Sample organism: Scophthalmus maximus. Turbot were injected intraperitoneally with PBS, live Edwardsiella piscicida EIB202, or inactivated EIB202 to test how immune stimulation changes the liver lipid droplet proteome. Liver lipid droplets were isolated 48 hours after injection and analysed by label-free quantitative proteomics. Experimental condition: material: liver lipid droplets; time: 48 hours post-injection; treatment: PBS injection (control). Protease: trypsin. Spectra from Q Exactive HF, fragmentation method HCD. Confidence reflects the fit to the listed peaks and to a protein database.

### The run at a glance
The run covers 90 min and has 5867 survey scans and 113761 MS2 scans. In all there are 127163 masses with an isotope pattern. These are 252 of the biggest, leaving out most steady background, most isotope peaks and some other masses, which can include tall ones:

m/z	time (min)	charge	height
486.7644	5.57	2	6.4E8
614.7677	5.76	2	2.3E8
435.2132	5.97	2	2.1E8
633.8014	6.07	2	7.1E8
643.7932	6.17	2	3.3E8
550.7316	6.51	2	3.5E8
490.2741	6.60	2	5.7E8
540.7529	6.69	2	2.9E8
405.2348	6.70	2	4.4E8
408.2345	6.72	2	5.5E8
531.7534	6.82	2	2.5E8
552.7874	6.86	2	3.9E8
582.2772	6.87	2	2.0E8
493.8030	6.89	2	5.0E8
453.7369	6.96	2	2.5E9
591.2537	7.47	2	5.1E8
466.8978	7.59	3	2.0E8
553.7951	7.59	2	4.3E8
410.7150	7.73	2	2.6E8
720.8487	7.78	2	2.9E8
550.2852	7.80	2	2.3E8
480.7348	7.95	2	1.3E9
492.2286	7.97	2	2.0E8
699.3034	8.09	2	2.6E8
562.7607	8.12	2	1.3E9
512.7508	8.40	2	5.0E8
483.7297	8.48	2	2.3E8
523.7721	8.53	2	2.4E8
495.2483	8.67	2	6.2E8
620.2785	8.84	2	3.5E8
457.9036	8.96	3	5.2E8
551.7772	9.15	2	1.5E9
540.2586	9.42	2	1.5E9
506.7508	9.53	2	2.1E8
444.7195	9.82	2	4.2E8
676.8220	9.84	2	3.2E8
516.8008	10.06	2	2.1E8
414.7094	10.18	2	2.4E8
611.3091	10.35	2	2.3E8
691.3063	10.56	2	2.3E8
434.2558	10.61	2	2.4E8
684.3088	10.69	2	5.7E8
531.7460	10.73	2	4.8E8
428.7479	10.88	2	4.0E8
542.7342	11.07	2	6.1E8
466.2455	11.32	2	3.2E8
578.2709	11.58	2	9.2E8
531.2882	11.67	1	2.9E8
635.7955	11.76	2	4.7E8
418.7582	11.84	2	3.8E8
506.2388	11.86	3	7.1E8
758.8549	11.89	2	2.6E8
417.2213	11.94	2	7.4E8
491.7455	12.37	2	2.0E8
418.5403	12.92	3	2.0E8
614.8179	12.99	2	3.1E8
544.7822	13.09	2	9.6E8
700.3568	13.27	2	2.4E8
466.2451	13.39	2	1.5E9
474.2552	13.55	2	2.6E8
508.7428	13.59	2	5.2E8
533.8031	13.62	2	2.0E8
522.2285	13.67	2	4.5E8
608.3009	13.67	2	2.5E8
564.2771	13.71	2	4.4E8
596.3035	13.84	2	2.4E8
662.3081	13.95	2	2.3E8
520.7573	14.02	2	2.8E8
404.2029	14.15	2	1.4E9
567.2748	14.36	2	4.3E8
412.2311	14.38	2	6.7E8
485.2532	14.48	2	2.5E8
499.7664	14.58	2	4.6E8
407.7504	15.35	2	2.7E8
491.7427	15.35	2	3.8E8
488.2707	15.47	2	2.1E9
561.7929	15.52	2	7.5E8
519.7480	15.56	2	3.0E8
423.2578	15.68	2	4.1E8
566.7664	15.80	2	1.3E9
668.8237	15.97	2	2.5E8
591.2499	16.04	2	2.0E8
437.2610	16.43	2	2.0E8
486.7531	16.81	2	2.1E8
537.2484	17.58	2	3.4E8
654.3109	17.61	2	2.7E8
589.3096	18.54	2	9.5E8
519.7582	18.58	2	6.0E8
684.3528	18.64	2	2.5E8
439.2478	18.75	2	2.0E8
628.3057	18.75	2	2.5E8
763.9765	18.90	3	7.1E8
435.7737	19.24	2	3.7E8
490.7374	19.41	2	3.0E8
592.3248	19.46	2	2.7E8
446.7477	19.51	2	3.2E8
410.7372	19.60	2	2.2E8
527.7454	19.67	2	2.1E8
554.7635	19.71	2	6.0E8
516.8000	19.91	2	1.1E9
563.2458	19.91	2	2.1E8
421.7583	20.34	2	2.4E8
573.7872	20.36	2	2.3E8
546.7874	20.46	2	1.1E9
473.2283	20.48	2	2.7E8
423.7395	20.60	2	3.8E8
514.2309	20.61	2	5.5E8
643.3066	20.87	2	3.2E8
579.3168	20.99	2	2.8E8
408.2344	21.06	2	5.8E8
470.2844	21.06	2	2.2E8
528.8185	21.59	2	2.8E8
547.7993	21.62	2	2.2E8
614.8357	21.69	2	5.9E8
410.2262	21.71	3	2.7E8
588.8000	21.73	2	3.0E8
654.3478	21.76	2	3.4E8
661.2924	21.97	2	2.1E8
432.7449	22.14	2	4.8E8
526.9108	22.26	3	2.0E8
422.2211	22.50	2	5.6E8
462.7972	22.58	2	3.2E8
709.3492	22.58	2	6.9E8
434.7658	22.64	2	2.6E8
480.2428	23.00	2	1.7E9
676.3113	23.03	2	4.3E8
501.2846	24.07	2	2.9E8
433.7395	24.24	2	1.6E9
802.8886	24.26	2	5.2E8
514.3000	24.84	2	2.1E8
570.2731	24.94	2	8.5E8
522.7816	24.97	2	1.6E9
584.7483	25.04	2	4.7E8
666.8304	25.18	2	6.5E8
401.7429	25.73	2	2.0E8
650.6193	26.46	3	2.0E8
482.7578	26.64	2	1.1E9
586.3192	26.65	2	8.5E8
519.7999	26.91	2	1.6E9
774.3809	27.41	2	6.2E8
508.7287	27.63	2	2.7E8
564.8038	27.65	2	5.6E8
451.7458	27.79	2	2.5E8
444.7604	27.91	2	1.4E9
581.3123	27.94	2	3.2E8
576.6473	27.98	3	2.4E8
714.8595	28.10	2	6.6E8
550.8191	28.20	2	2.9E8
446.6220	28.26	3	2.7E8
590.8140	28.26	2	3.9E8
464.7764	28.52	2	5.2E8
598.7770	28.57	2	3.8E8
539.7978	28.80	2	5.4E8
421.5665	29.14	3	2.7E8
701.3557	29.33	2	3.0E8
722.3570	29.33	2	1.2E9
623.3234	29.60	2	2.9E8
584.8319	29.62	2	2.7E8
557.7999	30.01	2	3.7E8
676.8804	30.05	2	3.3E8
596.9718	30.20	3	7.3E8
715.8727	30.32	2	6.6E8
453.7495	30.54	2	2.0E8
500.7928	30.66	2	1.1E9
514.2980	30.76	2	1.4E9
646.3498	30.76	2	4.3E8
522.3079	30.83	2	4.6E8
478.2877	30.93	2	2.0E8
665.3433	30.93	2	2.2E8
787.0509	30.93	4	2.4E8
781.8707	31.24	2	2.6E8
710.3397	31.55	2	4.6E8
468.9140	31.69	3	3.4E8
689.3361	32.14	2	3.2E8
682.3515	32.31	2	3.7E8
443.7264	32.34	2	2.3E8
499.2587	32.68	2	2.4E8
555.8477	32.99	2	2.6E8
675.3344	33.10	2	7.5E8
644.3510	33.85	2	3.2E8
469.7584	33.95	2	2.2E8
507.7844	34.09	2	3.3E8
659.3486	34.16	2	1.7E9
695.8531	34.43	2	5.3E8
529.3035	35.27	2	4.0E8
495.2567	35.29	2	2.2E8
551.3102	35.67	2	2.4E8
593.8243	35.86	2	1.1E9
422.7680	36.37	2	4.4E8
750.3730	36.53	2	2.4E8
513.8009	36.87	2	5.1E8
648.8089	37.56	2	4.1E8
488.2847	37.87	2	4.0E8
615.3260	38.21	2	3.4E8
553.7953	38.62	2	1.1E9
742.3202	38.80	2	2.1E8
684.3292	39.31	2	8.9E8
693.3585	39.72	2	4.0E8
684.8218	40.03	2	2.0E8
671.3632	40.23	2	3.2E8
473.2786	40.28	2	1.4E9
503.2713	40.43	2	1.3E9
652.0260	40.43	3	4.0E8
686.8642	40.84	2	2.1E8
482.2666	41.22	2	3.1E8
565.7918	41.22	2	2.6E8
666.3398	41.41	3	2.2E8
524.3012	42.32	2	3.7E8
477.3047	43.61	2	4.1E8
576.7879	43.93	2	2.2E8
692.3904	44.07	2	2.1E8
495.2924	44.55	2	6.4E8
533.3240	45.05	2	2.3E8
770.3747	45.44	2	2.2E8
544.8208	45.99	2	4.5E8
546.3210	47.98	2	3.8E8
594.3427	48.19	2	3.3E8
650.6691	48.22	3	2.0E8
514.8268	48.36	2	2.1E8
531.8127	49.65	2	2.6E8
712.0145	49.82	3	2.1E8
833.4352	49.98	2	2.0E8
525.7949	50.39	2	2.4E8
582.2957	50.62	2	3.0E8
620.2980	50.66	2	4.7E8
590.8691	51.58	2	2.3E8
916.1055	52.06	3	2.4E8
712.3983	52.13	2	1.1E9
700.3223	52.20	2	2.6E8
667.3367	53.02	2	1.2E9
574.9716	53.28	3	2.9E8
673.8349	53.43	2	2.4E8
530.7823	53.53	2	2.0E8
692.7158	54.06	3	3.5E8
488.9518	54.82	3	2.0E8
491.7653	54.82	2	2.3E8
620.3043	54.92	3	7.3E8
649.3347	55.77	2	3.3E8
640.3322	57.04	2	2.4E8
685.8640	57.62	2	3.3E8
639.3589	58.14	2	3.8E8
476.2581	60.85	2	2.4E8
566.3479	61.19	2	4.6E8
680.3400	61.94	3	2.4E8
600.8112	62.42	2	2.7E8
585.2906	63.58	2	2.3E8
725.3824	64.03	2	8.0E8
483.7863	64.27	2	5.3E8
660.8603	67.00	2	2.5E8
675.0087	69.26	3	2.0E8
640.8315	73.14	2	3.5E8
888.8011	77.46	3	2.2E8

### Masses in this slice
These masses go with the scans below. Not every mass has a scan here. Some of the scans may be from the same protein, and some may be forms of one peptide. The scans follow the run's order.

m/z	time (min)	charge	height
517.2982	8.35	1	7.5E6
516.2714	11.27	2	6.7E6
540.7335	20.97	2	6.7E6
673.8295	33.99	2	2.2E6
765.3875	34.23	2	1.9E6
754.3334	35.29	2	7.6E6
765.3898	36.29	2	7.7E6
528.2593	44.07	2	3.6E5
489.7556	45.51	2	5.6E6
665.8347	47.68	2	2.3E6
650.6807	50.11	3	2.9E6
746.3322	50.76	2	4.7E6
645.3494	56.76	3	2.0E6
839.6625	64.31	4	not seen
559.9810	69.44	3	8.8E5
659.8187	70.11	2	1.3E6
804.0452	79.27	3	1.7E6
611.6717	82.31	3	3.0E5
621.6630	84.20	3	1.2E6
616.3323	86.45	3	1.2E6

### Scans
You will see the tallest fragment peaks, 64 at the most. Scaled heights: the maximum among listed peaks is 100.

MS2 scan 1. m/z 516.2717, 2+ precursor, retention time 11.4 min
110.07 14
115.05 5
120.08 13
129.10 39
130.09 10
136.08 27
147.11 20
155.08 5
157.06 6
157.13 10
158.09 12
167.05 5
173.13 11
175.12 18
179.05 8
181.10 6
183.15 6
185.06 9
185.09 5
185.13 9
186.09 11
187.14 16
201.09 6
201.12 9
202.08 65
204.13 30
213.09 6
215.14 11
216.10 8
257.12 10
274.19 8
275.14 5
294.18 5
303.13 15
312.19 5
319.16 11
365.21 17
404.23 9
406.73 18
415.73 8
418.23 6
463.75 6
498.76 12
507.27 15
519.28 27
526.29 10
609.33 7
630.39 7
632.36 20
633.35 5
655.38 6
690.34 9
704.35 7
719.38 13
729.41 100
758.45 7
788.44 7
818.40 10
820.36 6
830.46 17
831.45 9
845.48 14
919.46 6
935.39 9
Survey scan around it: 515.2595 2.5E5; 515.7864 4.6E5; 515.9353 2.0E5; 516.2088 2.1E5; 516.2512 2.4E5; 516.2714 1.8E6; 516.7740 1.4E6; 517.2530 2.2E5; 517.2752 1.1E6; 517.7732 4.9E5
Matched peaks: 129.10 (y1-H2O); 130.09 (y1-NH3); 147.11 (y1); 173.13 (internal-TV-CO); 185.06 (b2-NH3); 187.14 (internal-IT-CO); 201.12 (internal-TV); 202.08 (b2); 204.13 (y2); 215.14 (internal-IT); 216.10 (internal-NT); 275.14 (a3); 294.18 (internal-TPI-H2O); 303.13 (b3); 312.19 (internal-TPI); 319.16 (y3); 365.21 (y7 2+); 406.73 (y8-H2O 2+); 415.73 (y8 2+); 418.23 (y4); 463.75 (y9-H2O 2+); 507.27 (prec-H2O 2+); 519.28 (y5); 526.29 (internal-PITVD); 632.36 (y6); 729.41 (y7); 830.46 (y8)
Proposed sequence: SNTPITVDGK [high]

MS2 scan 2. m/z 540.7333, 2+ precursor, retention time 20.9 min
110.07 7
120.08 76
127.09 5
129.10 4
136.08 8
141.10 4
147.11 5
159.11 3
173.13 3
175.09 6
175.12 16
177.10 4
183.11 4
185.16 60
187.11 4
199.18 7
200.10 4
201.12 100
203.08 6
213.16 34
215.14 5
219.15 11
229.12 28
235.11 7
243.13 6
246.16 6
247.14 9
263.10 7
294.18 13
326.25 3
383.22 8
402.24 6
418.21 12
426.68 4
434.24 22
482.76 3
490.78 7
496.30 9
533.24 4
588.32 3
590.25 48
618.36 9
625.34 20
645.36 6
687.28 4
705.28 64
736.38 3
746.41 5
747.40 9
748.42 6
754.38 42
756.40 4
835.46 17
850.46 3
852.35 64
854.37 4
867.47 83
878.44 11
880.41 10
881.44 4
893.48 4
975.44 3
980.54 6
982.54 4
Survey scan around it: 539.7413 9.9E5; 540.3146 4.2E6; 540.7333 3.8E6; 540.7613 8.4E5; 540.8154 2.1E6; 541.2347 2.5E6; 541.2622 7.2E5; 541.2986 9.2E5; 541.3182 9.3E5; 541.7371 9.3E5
Matched peaks: 120.08 (immonium F); 175.12 (y1); 201.12 (a2); 229.12 (b2); 235.11 (internal-FD-CO); 263.10 (internal-FD); 418.21 (y3); 426.68 (y7 2+); 590.25 (y5); 705.28 (y6); 852.35 (y7)
Proposed sequence: DLFDGDQDR [high]
Apparently also in the isolation window: VIIEELHAR/2 at m/z 540.31, with 213.16 (b2); 246.16 (y2); 326.25 (b3); 383.22 (y3); 496.30 (y4); 625.34 (y5); 754.38 (y6); 867.47 (y7)

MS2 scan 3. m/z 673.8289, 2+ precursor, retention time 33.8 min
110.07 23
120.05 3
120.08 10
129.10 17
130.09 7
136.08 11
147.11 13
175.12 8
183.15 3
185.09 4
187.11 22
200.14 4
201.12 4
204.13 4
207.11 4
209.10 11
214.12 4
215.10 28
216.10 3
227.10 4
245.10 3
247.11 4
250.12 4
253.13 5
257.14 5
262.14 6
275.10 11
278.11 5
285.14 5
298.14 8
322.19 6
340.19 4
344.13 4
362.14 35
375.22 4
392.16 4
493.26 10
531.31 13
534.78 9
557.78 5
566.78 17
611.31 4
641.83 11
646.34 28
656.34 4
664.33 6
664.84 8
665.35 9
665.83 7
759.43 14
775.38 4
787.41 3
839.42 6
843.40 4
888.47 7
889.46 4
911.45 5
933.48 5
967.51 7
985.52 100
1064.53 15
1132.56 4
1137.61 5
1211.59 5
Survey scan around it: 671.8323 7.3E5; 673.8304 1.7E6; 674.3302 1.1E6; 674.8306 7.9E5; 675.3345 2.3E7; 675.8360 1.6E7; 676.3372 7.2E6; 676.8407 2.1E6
Matched peaks: 129.10 (y1-H2O); 130.09 (y1-NH3); 147.11 (y1); 187.11 (a2); 215.10 (b2); 227.10 (internal-PE); 245.10 (internal-M[Oxidation]P); 247.11 (internal-VM[Oxidation]); 262.14 (y2); 298.14 (b3-CH4SO); 340.19 (internal-PEI); 344.13 (b3-H2O); 362.14 (b3); 375.22 (y3); 493.26 (y9 2+); 531.31 (y5); 534.78 (y10-CH4SO 2+); 557.78 (y10-H2O 2+); 566.78 (y10 2+); 611.31 (internal-PEIN[Deamidated]GV); 641.83 (prec-CH4SO 2+); 646.34 (y6); 759.43 (y7); 888.47 (y8); 967.51 (y9-H2O); 985.52 (y9); 1132.56 (y10)
Proposed sequence: DVM[Oxidation]PEIN[Deamidated]GVLDK [high]

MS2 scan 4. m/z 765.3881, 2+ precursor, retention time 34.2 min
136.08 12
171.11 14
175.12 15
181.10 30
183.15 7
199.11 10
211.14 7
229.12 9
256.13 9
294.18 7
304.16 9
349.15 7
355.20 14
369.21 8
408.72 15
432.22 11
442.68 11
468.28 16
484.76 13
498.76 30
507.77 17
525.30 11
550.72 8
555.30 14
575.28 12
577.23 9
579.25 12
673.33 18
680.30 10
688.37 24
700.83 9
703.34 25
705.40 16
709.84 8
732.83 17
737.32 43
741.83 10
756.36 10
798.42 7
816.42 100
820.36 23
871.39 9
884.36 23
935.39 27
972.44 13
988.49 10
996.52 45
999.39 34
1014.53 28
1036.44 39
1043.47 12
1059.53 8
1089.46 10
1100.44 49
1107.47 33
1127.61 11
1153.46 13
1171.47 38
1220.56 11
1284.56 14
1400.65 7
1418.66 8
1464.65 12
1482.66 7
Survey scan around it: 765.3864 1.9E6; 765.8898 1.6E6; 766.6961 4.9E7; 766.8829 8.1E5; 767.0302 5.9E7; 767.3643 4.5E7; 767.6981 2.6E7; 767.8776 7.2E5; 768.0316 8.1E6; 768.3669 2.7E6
Matched peaks: 229.12 (b2); 988.49 (y10); 1059.53 (y11)
Proposed sequence: VELEAGGLEDGALEK [low]

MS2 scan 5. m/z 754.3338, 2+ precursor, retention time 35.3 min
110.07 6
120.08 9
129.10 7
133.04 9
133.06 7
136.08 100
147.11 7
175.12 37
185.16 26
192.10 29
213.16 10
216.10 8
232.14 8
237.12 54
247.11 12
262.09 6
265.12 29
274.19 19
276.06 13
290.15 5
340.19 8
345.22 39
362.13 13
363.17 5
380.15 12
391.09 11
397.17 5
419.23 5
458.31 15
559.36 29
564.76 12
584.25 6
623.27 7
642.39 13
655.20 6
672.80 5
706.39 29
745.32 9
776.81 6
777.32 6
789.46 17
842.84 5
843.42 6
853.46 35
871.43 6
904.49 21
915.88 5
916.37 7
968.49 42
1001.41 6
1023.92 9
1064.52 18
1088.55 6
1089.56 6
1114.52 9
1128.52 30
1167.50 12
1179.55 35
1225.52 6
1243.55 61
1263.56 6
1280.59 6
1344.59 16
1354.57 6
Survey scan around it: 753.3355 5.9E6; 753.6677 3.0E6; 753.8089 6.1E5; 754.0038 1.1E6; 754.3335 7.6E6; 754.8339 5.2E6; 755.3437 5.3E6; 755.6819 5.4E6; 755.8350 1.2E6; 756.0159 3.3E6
Matched peaks: 120.08 (immonium F); 133.04 (immonium C(cam)); 136.08 (immonium Y); 175.12 (y1); 237.12 (a2); 247.11 (b2-H2O); 265.12 (b2); 274.19 (y2); 276.06 (internal-DC[Carbamidomethyl]); 345.22 (y3); 362.13 (b3-H2O); 380.15 (b3); 391.09 (internal-DC[Carbamidomethyl]D); 458.31 (y4); 559.36 (y5); 564.76 (y9 2+); 642.39 (y6-CH4SO); 655.20 (b5); 672.80 (y11 2+); 706.39 (y6); 789.46 (y7-CH4SO); 853.46 (y7); 904.49 (y8-CH4SO); 968.49 (y8); 1064.52 (y9-CH4SO); 1128.52 (y9); 1179.55 (y10-CH4SO); 1243.55 (y10); 1280.59 (y11-CH4SO); 1344.59 (y11)
Proposed sequence: YTDC[Carbamidomethyl]DFM[Oxidation]TLAVR [high]

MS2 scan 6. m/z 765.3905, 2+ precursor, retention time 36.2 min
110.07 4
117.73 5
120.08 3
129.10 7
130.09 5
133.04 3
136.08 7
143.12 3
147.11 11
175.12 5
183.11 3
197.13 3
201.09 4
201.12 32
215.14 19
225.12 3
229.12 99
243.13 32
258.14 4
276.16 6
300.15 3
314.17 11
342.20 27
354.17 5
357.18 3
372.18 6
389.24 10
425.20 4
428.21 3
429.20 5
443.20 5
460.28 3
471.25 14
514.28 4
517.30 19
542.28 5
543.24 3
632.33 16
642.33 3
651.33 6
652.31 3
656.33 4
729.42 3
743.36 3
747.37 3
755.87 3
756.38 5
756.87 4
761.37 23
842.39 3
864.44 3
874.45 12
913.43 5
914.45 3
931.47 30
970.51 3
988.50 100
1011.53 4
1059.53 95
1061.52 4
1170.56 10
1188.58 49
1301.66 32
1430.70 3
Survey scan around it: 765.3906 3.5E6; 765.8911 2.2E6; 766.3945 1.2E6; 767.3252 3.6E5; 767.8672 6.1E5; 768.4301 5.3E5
Matched peaks: 129.10 (y1-H2O); 130.09 (y1-NH3); 147.11 (y1); 201.09 (internal-EA); 201.12 (a2); 215.14 (internal-EL-CO); 225.12 (internal-EL-H2O); 229.12 (b2); 243.13 (internal-EL); 258.14 (y2-H2O); 276.16 (y2); 300.15 (internal-GLE); 314.17 (internal-LEA); 342.20 (b3); 354.17 (internal-ELE-H2O); 357.18 (internal-GGLE); 372.18 (internal-ELE); 389.24 (y3); 460.28 (y4); 471.25 (b4); 514.28 (a5); 517.30 (y5); 542.28 (b5); 632.33 (y6); 642.33 (y13-H2O 2+); 651.33 (y13 2+); 656.33 (b7); 743.36 (y7-H2O); 756.38 (prec-H2O 2+); 756.87 (prec-NH3 2+); 761.37 (y7); 874.45 (y8); 914.45 (y9-NH3); 931.47 (y9); 988.50 (y10); 1059.53 (y11); 1170.56 (y12-H2O); 1188.58 (y12); 1301.66 (y13); 1430.70 (y14)
Proposed sequence: VELEAGGLEDGALEK [high]

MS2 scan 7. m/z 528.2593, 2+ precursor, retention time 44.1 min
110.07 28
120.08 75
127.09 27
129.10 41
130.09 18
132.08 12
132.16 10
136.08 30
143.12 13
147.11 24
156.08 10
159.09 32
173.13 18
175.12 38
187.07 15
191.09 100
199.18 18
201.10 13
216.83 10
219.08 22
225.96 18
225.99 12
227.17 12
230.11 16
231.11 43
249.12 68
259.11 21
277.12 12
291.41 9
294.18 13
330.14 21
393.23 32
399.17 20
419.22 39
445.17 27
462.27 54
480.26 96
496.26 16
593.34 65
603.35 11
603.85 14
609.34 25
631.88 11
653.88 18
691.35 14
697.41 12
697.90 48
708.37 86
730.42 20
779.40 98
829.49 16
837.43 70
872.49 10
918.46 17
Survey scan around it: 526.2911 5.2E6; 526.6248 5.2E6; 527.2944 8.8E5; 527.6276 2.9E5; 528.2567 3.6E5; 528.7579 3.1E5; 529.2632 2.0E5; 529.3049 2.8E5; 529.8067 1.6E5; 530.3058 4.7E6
Matched peaks: 120.08 (immonium F); 175.12 (y1); 187.07 (internal-AD); 249.12 (a2); 259.11 (b2-H2O); 277.12 (b2); 330.14 (b3-H2O); 393.23 (y3); 445.17 (b4-H2O); 480.26 (y4); 593.34 (y5); 691.35 (y6-NH3); 708.37 (y6); 779.40 (y7)
Proposed sequence: EFADLSAFR [high]

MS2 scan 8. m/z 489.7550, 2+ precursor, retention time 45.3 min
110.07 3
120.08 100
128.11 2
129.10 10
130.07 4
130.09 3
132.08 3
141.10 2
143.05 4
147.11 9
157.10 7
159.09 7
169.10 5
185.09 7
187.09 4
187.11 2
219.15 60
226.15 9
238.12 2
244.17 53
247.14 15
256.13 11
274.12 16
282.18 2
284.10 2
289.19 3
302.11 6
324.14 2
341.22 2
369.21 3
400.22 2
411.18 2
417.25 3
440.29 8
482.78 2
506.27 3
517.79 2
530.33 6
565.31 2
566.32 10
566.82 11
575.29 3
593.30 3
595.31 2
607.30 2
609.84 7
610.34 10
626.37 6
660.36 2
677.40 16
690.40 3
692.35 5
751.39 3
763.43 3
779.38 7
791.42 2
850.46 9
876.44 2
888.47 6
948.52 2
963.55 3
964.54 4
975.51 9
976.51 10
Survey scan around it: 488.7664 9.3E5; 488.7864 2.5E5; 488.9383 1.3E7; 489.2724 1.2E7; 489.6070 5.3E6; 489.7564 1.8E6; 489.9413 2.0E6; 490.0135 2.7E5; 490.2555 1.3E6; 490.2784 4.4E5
Matched peaks: 120.08 (immonium F); 129.10 (y1-H2O); 130.09 (y1-NH3); 147.11 (y1); 159.09 (immonium W); 274.12 (a2); 284.10 (b2-H2O); 289.19 (y3); 302.11 (b2); 400.22 (y4-NH3); 417.25 (y4); 530.33 (y5); 575.29 (internal-WFLQ); 677.40 (y6)
Proposed sequence: DWFLQAAK [high]
Apparently also in the isolation window: FVSPALSHWPVPK/3 at m/z 488.94, with 244.17 (y2); 247.14 (b2); 440.29 (y4); 626.37 (y5); 763.43 (y6); 850.46 (y7); 963.55 (y8)

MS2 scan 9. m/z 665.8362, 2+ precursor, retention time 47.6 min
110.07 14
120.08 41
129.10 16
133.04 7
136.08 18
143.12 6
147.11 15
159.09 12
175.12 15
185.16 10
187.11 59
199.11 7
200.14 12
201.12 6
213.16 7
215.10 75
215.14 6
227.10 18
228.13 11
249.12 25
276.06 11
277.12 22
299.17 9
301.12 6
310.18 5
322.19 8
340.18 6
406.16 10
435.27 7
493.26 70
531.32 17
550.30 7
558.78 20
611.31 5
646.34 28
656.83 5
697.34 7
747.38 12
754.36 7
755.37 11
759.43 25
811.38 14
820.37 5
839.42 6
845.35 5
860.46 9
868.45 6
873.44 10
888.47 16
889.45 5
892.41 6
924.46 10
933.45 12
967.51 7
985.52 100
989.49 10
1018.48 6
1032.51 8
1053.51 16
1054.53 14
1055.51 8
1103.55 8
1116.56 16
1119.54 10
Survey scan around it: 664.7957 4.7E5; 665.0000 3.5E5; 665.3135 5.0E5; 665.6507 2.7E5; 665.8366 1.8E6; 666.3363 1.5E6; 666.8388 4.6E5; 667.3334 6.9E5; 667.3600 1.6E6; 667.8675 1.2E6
Compared with scan 3, the neutral mass is about 15.99 Da lighter. The peaks in common include that scan's b2, y1, y5, y6, y7, y8, y9 and y9 2+. Shifted by that mass, divided by the ion's charge: scan 3's y10 to 1116.56, y10 2+ to 558.78.
Matched peaks: 129.10 (y1-H2O); 147.11 (y1); 185.16 (internal-VL-CO); 187.11 (a2); 199.11 (internal-PE-CO); 213.16 (internal-VL); 215.10 (b2); 227.10 (internal-PE); 340.18 (internal-PEI); 493.26 (y9 2+); 531.32 (y5); 558.78 (y10 2+); 646.34 (y6); 656.83 (prec-H2O 2+); 759.43 (y7); 888.47 (y8); 967.51 (y9-H2O); 985.52 (y9); 1116.56 (y10)
Proposed sequence: DVMPEIN[Deamidated]GVLDK [fairly high]

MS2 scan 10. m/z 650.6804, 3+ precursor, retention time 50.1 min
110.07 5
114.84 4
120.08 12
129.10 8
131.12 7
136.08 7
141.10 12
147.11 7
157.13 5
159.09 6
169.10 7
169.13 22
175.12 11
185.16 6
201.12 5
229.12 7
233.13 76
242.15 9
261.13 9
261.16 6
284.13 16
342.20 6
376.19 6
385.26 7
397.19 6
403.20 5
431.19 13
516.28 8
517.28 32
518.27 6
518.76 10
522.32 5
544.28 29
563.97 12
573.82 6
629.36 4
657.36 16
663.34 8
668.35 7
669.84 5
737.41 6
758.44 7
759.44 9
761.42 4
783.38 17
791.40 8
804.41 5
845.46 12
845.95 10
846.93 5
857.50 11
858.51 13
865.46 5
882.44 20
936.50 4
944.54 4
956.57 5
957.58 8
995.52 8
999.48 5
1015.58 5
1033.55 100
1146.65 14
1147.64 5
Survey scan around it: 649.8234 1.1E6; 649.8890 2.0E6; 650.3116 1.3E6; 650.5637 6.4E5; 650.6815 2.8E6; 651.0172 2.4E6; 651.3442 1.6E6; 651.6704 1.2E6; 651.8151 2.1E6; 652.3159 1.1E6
Matched peaks: 110.07 (immonium H); 120.08 (immonium F); 141.10 (internal-PA-CO); 169.10 (internal-PA); 175.12 (y1); 233.13 (a2); 261.13 (b2); 261.16 (internal-FL); 284.13 (internal-PAD); 376.19 (internal-DFL); 385.26 (y3); 431.19 (internal-PADF); 517.28 (y9 2+); 522.32 (y4); 544.28 (internal-PADFL); 563.97 (y15 3+); 573.82 (y10 2+); 657.36 (internal-PADFLI); 737.41 (y6); 761.42 (y13 2+); 804.41 (b7); 845.46 (y15 2+); 865.46 (y7); 936.50 (y8); 1033.55 (y9); 1146.65 (y10)
Proposed sequence: M[Oxidation]IPADFLIPAQSQHPIR [high]
Apparently also in the isolation window: LQQELDDLLVDQDHLR/3 at m/z 650.67, with 242.15 (b2); 668.35 (y5); 783.38 (y6); 882.44 (y7); 995.52 (y8)

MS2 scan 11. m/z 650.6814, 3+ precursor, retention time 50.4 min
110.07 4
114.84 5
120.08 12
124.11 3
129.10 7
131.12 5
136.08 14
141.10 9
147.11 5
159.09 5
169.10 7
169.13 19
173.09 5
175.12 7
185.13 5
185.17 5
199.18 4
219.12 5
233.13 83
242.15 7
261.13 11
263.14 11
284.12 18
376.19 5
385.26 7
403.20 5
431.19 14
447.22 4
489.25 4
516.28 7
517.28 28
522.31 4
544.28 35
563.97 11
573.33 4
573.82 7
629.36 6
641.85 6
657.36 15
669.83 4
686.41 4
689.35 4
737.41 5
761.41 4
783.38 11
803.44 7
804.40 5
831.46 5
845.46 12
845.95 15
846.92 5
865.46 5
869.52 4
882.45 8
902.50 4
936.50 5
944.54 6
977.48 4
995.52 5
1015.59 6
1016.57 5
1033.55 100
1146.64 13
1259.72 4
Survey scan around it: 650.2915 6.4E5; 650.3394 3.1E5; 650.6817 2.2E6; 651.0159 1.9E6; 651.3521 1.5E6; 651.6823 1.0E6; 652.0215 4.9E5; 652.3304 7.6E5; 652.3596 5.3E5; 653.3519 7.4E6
The same precursor as scan 10 and at about the same time. Recurring here: that scan's y8, y9, y9 2+, y10, y10 2+, y13 2+, y15 2+ and y15 3+.
Matched peaks: 110.07 (immonium H); 120.08 (immonium F); 141.10 (internal-PA-CO); 169.10 (internal-PA); 175.12 (y1); 233.13 (a2); 261.13 (b2); 284.12 (internal-PAD); 376.19 (internal-DFL); 385.26 (y3); 431.19 (internal-PADF); 447.22 (internal-ADFL); 517.28 (y9 2+); 522.31 (y4); 544.28 (internal-PADFL); 563.97 (y15 3+); 573.82 (y10 2+); 657.36 (internal-PADFLI); 737.41 (y6); 761.41 (y13 2+); 804.40 (b7); 845.46 (y15 2+); 845.95 (y15 2+ iso1); 865.46 (y7); 936.50 (y8); 1033.55 (y9); 1146.64 (y10); 1259.72 (y11)
Proposed sequence: M[Oxidation]IPADFLIPAQSQHPIR [high]

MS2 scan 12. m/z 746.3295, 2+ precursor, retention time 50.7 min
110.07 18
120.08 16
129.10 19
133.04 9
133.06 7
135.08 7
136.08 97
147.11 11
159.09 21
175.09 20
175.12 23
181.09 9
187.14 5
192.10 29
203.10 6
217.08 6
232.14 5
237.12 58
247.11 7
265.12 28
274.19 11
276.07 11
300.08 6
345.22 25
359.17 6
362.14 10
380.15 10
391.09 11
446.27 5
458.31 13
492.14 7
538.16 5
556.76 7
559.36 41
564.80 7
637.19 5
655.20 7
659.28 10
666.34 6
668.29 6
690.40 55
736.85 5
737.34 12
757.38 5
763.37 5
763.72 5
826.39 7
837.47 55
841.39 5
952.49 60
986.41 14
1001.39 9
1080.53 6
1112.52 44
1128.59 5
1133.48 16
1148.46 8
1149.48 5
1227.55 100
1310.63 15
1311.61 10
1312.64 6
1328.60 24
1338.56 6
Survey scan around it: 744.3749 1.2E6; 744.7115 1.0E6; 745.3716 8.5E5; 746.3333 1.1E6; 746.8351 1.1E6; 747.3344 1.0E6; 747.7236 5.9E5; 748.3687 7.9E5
Against scan 5, the neutral mass is about 16.01 Da lighter. Recurring here: scan 5's b2, b3, b5, y1, y2, y3, y4 and y5. Moved by the same mass, divided by the ion's charge: scan 5's y6 to 690.40, y7 to 837.47, y8 to 952.49, y9 to 1112.52, y9 2+ to 556.76.
Matched peaks: 120.08 (immonium F); 133.04 (immonium C(cam)); 136.08 (immonium Y); 175.12 (y1); 217.08 (internal-TD); 237.12 (a2); 247.11 (b2-H2O); 265.12 (b2); 274.19 (y2); 276.07 (internal-DC[Carbamidomethyl]); 345.22 (y3); 362.14 (b3-H2O); 380.15 (b3); 391.09 (internal-DC[Carbamidomethyl]D); 458.31 (y4); 492.14 (internal-TDC[Carbamidomethyl]D); 538.16 (internal-DC[Carbamidomethyl]DF); 556.76 (y9 2+); 559.36 (y5); 637.19 (b5-H2O); 655.20 (b5); 690.40 (y6); 837.47 (y7); 952.49 (y8); 1112.52 (y9); 1227.55 (y10); 1328.60 (y11)
Proposed sequence: YTDC[Carbamidomethyl]DFMTLAVR [fairly high]

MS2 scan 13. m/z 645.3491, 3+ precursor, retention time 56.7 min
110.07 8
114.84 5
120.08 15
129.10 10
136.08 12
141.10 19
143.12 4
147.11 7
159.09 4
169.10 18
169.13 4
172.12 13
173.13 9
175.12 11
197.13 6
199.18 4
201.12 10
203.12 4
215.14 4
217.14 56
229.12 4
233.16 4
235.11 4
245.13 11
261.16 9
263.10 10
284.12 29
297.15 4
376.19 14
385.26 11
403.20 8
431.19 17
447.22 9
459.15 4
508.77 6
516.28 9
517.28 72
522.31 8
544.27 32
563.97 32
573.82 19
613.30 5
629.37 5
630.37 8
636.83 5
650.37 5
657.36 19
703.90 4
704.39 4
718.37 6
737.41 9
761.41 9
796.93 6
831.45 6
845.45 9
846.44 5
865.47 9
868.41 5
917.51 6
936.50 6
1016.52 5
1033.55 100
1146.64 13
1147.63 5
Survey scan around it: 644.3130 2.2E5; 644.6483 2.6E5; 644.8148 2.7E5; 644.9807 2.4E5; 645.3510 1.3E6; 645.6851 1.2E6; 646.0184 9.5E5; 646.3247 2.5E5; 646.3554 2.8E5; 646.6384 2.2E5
Compared with scan 10, the neutral mass is about 15.99 Da lighter. Recurring here: that scan's y8, y9, y9 2+, y10, y10 2+, y13 2+, y15 2+ and y15 3+. Moved by the same mass: that scan's b2 to 245.13.
Matched peaks: 110.07 (immonium H); 120.08 (immonium F); 141.10 (internal-PA-CO); 169.10 (internal-PA); 175.12 (y1); 217.14 (a2); 233.16 (internal-FL-CO); 235.11 (internal-DF-CO); 245.13 (b2); 261.16 (internal-FL); 263.10 (internal-DF); 284.12 (internal-PAD); 297.15 (internal-PAQ); 376.19 (internal-DFL); 385.26 (y3); 431.19 (internal-PADF); 447.22 (internal-ADFL); 508.77 (y9-NH3 2+); 517.28 (y9 2+); 522.31 (y4); 544.27 (internal-PADFL); 563.97 (y15 3+); 573.82 (y10 2+); 630.37 (y11 2+); 650.37 (y5); 657.36 (internal-PADFLI); 703.90 (y12 2+); 737.41 (y6); 761.41 (y13 2+); 796.93 (y14 2+); 845.45 (y15 2+); 865.47 (y7); 936.50 (y8); 1016.52 (y9-NH3); 1033.55 (y9); 1146.64 (y10)
Proposed sequence: MIPADFLIPAQSQHPIR [high]

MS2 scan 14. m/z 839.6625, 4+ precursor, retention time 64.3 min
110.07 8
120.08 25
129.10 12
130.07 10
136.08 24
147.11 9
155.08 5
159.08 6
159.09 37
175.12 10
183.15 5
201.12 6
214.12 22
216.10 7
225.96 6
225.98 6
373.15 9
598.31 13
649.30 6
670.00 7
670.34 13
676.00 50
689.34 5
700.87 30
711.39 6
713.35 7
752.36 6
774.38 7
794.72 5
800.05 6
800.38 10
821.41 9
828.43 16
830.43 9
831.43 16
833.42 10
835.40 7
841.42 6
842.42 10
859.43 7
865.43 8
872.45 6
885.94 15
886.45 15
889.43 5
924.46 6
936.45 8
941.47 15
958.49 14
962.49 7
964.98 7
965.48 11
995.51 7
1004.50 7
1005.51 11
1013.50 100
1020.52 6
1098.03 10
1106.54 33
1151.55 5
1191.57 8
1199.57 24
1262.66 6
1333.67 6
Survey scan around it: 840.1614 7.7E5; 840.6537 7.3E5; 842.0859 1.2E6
Matched peaks: 110.07 (immonium H); 120.08 (immonium F); 136.08 (immonium Y); 155.08 (internal-GP); 159.08 (internal-TG); 159.09 (immonium W); 175.12 (y1); 214.12 (b2); 216.10 (internal-NT); 373.15 (internal-WGE); 598.31 (y5); 649.30 (b6); 676.00 (y18 3+); 711.39 (y6); 800.05 (y21 3+); 800.38 (y21 3+ iso1); 828.43 (y14 2+); 831.43 (a8); 835.40 (prec-NH3 4+); 841.42 (b8-H2O); 842.42 (b8-NH3); 859.43 (b8); 885.94 (y15 2+); 936.45 (y16 2+); 941.47 (b9-NH3); 958.49 (b9); 964.98 (y17 2+); 965.48 (y17 2+ iso1); 1004.50 (y18-H2O 2+); 1013.50 (y18 2+); 1098.03 (y20-NH3 2+); 1106.54 (y20 2+); 1199.57 (y21 2+); 1262.66 (y10); 1333.67 (y11)
Proposed sequence: VNYNTGPIVWGEPGTN[Deamidated]GQHAFYQLIHQGTR [high]

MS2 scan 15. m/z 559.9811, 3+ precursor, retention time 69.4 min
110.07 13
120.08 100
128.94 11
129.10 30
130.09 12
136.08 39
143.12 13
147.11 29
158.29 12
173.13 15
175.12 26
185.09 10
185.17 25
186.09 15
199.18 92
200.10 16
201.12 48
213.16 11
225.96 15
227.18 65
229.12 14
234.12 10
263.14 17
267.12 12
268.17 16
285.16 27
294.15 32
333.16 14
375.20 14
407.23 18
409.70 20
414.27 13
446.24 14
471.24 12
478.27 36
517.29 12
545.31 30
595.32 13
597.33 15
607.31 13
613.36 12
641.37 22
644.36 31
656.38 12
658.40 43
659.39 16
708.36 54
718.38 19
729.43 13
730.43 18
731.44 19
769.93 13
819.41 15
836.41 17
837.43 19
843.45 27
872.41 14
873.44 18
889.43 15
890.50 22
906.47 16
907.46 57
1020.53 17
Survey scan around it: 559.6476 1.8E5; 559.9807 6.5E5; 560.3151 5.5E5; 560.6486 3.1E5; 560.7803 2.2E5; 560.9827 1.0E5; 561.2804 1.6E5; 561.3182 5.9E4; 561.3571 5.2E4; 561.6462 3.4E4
Matched peaks: 120.08 (immonium F); 129.10 (y1-H2O); 130.09 (y1-NH3); 147.11 (y1); 185.17 (internal-LV-CO); 186.09 (internal-AN); 199.18 (a2); 200.10 (internal-AQ); 213.16 (internal-LV); 227.18 (b2); 285.16 (internal-VAN); 294.15 (y2); 333.16 (internal-ANF); 375.20 (internal-NFL); 407.23 (y3); 409.70 (y7-H2O 2+); 414.27 (y4-CH4SO); 446.24 (internal-ANFL); 478.27 (y4); 607.31 (y5); 641.37 (b6-NH3); 644.36 (y6-CH4SO); 658.40 (b6); 708.36 (y6); 836.41 (y7); 843.45 (y8-CH4SO); 889.43 (y8-H2O); 907.46 (y8); 1020.53 (y9)
Proposed sequence: ILVANFLAQTEALM[Oxidation]K [high]

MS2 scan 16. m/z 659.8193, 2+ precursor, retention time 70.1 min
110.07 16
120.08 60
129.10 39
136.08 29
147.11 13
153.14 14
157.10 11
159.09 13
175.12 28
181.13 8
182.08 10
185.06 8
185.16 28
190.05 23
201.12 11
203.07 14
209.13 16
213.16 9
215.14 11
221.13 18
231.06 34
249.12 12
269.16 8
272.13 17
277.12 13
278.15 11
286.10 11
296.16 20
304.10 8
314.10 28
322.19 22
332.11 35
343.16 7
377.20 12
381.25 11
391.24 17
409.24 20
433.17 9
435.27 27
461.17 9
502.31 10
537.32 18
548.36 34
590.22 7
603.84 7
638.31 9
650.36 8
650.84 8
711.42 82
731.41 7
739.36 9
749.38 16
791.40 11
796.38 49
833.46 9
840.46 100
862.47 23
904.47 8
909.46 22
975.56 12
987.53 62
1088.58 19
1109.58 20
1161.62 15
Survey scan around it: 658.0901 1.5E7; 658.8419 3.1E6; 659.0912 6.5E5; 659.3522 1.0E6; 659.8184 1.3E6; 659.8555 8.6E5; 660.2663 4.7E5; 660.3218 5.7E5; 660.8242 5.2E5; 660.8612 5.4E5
Matched peaks: 120.08 (immonium F); 136.08 (immonium Y); 175.12 (y1); 203.07 (a2); 221.13 (internal-TF-CO); 231.06 (b2); 249.12 (internal-TF); 277.12 (internal-FE); 314.10 (b3-H2O); 322.19 (y2); 332.11 (b3); 435.27 (y3); 461.17 (b4-H2O); 548.36 (y4); 711.42 (y5); 840.46 (y6); 987.53 (y7); 1088.58 (y8)
Proposed sequence: DDTFEYIIFR [high]
Apparently also in the isolation window: GVDALLC[Carbamidomethyl]VLTEK/2 at m/z 659.36, with 147.11 (y1); 157.10 (b2); 272.13 (b3); 343.16 (b4); 377.20 (y3); 749.38 (y6); 862.47 (y7); 975.56 (y8); 1161.62 (y10)

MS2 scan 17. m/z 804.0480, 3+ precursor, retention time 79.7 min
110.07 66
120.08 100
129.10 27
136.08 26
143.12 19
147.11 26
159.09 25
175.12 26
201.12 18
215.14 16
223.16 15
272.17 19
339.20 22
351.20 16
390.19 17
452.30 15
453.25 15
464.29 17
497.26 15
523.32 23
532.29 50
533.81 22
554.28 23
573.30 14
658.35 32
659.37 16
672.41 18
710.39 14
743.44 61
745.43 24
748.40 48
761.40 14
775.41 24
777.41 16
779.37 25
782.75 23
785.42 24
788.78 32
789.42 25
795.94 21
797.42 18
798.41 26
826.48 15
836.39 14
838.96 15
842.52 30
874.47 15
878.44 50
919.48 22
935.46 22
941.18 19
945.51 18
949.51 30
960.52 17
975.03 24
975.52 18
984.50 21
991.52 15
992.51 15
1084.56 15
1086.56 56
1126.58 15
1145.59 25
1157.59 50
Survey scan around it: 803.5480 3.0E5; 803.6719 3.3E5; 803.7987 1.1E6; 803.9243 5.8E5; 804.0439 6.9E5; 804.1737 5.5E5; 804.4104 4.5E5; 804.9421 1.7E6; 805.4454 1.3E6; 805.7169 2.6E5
Matched peaks: none
Proposed sequence: no peptide assigned

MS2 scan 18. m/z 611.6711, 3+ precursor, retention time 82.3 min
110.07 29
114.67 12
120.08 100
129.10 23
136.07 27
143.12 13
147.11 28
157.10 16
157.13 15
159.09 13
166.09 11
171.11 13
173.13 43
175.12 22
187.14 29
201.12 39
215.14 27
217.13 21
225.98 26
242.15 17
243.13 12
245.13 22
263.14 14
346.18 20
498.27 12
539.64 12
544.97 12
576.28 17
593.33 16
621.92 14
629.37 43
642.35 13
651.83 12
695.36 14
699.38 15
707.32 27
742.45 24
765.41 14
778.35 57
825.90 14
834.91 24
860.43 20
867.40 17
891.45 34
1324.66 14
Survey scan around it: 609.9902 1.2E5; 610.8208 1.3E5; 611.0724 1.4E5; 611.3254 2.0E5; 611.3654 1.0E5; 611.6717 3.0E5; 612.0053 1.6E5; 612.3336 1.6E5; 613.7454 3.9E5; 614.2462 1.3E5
Matched peaks: 110.07 (immonium H); 120.08 (immonium F); 129.10 (y1-H2O); 136.07 (immonium Y); 147.11 (y1); 173.13 (a2); 201.12 (b2); 346.18 (internal-PFT); 576.28 (y4); 629.37 (internal-PFTLGL); 707.32 (y5); 778.35 (y6); 891.45 (y7)
Proposed sequence: LSPFTLGLLIAMYEHK [fairly high]

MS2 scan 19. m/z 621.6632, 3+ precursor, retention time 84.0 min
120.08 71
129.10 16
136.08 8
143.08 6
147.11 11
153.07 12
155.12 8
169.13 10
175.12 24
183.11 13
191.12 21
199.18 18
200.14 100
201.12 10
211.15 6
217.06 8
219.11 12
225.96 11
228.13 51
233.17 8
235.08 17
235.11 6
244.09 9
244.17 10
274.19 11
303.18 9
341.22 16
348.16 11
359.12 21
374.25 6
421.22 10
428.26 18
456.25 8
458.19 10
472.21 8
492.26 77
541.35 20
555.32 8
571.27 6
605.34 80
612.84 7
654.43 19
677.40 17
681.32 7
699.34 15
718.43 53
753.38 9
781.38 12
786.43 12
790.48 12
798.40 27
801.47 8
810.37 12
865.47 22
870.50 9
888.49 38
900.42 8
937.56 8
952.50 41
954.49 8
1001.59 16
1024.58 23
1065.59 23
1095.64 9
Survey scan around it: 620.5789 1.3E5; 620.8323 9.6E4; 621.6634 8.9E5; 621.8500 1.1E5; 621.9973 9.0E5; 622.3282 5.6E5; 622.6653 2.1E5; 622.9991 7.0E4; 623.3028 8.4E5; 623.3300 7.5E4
Matched peaks: 175.12 (y1); 183.11 (internal-LS-H2O); 200.14 (a2); 201.12 (internal-LS); 217.06 (internal-SM[Oxidation]-H2O); 228.13 (b2); 235.08 (internal-SM[Oxidation]); 244.09 (internal-DQ); 274.19 (y2); 303.18 (y5 2+); 341.22 (b3); 348.16 (internal-LSM[Oxidation]); 359.12 (internal-DQD); 421.22 (y3); 428.26 (y4-CH4SO); 456.25 (b4); 458.19 (internal-DQDV); 492.26 (y4); 541.35 (y5-CH4SO); 605.34 (y5); 654.43 (y6-CH4SO); 681.32 (b6-H2O); 699.34 (b6); 718.43 (y6); 753.38 (y13-NH3 2+); 781.38 (b7-NH3); 798.40 (b7); 865.47 (y7); 952.50 (y8); 1001.59 (y9-CH4SO); 1065.59 (y9)
Proposed sequence: NLIDQDVLSM[Oxidation]LLAM[Oxidation]VR [high]

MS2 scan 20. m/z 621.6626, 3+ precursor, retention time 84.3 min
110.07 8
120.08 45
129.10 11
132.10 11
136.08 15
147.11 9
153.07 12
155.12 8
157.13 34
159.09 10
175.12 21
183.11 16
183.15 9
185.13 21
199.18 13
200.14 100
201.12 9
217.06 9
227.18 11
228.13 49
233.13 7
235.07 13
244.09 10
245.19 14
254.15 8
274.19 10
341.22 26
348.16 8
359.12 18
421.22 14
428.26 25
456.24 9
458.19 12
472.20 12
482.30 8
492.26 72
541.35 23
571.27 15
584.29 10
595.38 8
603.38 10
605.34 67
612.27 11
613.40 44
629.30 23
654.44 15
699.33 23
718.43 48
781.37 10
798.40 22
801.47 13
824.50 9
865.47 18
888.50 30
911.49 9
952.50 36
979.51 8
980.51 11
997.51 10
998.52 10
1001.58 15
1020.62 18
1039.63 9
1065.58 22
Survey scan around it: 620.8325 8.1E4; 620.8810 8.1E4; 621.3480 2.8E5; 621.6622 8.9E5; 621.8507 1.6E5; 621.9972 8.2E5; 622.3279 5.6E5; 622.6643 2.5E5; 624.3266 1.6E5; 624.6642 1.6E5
The same precursor as scan 19 and at about the same time. The peaks in common include that scan's y2, y3, y4, y5, y6, y7, y8 and y9.
Matched peaks: 157.13 (internal-LA-CO); 175.12 (y1); 183.11 (internal-LS-H2O); 185.13 (internal-LA); 199.18 (internal-LI-CO); 200.14 (a2); 201.12 (internal-LS); 217.06 (internal-SM[Oxidation]-H2O); 227.18 (internal-LI); 228.13 (b2); 235.07 (internal-SM[Oxidation]); 244.09 (internal-DQ); 274.19 (y2); 341.22 (b3); 348.16 (internal-LSM[Oxidation]); 359.12 (internal-DQD); 421.22 (y3); 428.26 (y4-CH4SO); 456.24 (b4); 458.19 (internal-DQDV); 472.20 (internal-IDQD); 492.26 (y4); 541.35 (y5-CH4SO); 605.34 (y5); 699.33 (b6); 718.43 (y6); 781.37 (b7-NH3); 798.40 (b7); 865.47 (y7); 888.50 (y8-CH4SO); 911.49 (b8); 952.50 (y8); 980.51 (b9-H2O); 998.52 (b9); 1001.58 (y9-CH4SO); 1065.58 (y9)
Proposed sequence: NLIDQDVLSM[Oxidation]LLAM[Oxidation]VR [high]

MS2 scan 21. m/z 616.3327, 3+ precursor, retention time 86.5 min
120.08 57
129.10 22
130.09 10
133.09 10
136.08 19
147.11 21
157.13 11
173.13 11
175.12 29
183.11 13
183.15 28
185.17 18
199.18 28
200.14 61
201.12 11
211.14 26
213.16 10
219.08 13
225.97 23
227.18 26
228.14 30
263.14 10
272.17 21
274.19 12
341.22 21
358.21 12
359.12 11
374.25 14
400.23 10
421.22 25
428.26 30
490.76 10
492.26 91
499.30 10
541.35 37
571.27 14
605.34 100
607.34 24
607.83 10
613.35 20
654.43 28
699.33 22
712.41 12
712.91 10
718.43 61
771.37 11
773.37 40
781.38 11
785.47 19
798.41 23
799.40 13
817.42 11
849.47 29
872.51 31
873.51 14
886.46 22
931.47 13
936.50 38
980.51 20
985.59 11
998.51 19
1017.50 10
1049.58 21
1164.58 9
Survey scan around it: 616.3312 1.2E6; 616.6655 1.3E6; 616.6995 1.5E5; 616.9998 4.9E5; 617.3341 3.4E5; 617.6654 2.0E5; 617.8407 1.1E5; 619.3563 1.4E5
Relative to scan 20, this peptide measures about 15.99 Da lighter. Recurring here: scan 20's b7, b9, y1, y2, y3, y4, y5 and y6. Moved by the same mass: scan 20's y7 to 849.47, y8 to 936.50, y9 to 1049.58.
Matched peaks: 173.13 (internal-LS-CO); 175.12 (y1); 183.11 (internal-LS-H2O); 185.17 (internal-VL-CO); 199.18 (internal-LI-CO); 200.14 (a2); 201.12 (internal-LS); 213.16 (internal-VL); 219.08 (internal-SM); 227.18 (internal-LI); 228.14 (b2); 274.19 (y2); 341.22 (b3); 359.12 (internal-DQD); 421.22 (y3); 428.26 (y4-CH4SO); 492.26 (y4); 541.35 (y5-CH4SO); 605.34 (y5); 654.43 (y6-CH4SO); 699.33 (b6); 718.43 (y6); 781.38 (b7-NH3); 785.47 (y7-CH4SO); 798.41 (b7); 849.47 (y7); 936.50 (y8); 980.51 (b9-H2O); 985.59 (y9-CH4SO); 998.51 (b9); 1049.58 (y9)
Proposed sequence: NLIDQDVLSMLLAM[Oxidation]VR [high]

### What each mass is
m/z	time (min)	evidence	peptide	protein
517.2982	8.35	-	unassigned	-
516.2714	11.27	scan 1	SNTPITVDGK	Glucose-6-phosphate isomerase (A0A2U9BXL9)
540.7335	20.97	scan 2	DLFDGDQDR	Glucose-6-phosphate isomerase (A0A2U9BXL9)
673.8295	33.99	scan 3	DVM[Oxidation]PEIN[Deamidated]GVLDK	Glucose-6-phosphate isomerase (A0A2U9BXL9)
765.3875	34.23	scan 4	VELEAGGLEDGALEK (uncertain)	Glucose-6-phosphate isomerase (A0A2U9BXL9), if the peptide is right
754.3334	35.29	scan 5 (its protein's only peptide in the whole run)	YTDC[Carbamidomethyl]DFM[Oxidation]TLAVR	MAC-inhibitory protein (A0A2U9CZJ8) (rests on one peptide)
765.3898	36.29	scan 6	VELEAGGLEDGALEK	Glucose-6-phosphate isomerase (A0A2U9BXL9)
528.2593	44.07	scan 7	EFADLSAFR	Glucose-6-phosphate isomerase (A0A2U9BXL9)
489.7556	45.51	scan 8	DWFLQAAK	Glucose-6-phosphate isomerase (A0A2U9BXL9)
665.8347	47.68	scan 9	DVMPEIN[Deamidated]GVLDK	Glucose-6-phosphate isomerase (A0A2U9BXL9)
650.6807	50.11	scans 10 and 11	M[Oxidation]IPADFLIPAQSQHPIR	Glucose-6-phosphate isomerase (A0A2U9BXL9)
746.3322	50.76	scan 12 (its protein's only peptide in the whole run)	YTDC[Carbamidomethyl]DFMTLAVR	MAC-inhibitory protein (A0A2U9CZJ8) (rests on one peptide)
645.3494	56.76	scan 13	MIPADFLIPAQSQHPIR	Glucose-6-phosphate isomerase (A0A2U9BXL9)
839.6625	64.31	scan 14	VNYNTGPIVWGEPGTN[Deamidated]GQHAFYQLIHQGTR	Glucose-6-phosphate isomerase (A0A2U9BXL9)
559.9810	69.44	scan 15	ILVANFLAQTEALM[Oxidation]K	Glucose-6-phosphate isomerase (A0A2U9BXL9)
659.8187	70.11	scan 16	DDTFEYIIFR	Glucose-6-phosphate isomerase (A0A2U9BXL9)
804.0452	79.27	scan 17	unassigned	-
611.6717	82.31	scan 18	LSPFTLGLLIAMYEHK	Glucose-6-phosphate isomerase (A0A2U9BXL9)
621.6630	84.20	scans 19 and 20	NLIDQDVLSM[Oxidation]LLAM[Oxidation]VR	Glucose-6-phosphate isomerase (A0A2U9BXL9)
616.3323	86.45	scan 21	NLIDQDVLSMLLAM[Oxidation]VR	Glucose-6-phosphate isomerase (A0A2U9BXL9)

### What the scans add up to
- Scans 1, 2, 3, 6, 7, 8, 9, 10, 11, 13, 14, 15, 16, 18, 19, 20 and 21: 12 peptides of Glucose-6-phosphate isomerase (SMAX5B_009480, A0A2U9BXL9). These scans cover residues 59-68, 466-474, 533-541, 563-578, 612-633, 732-739, 803-849, 856-870, 879-893 and 914-929 of its 986 residues. Scan 4 may belong here too.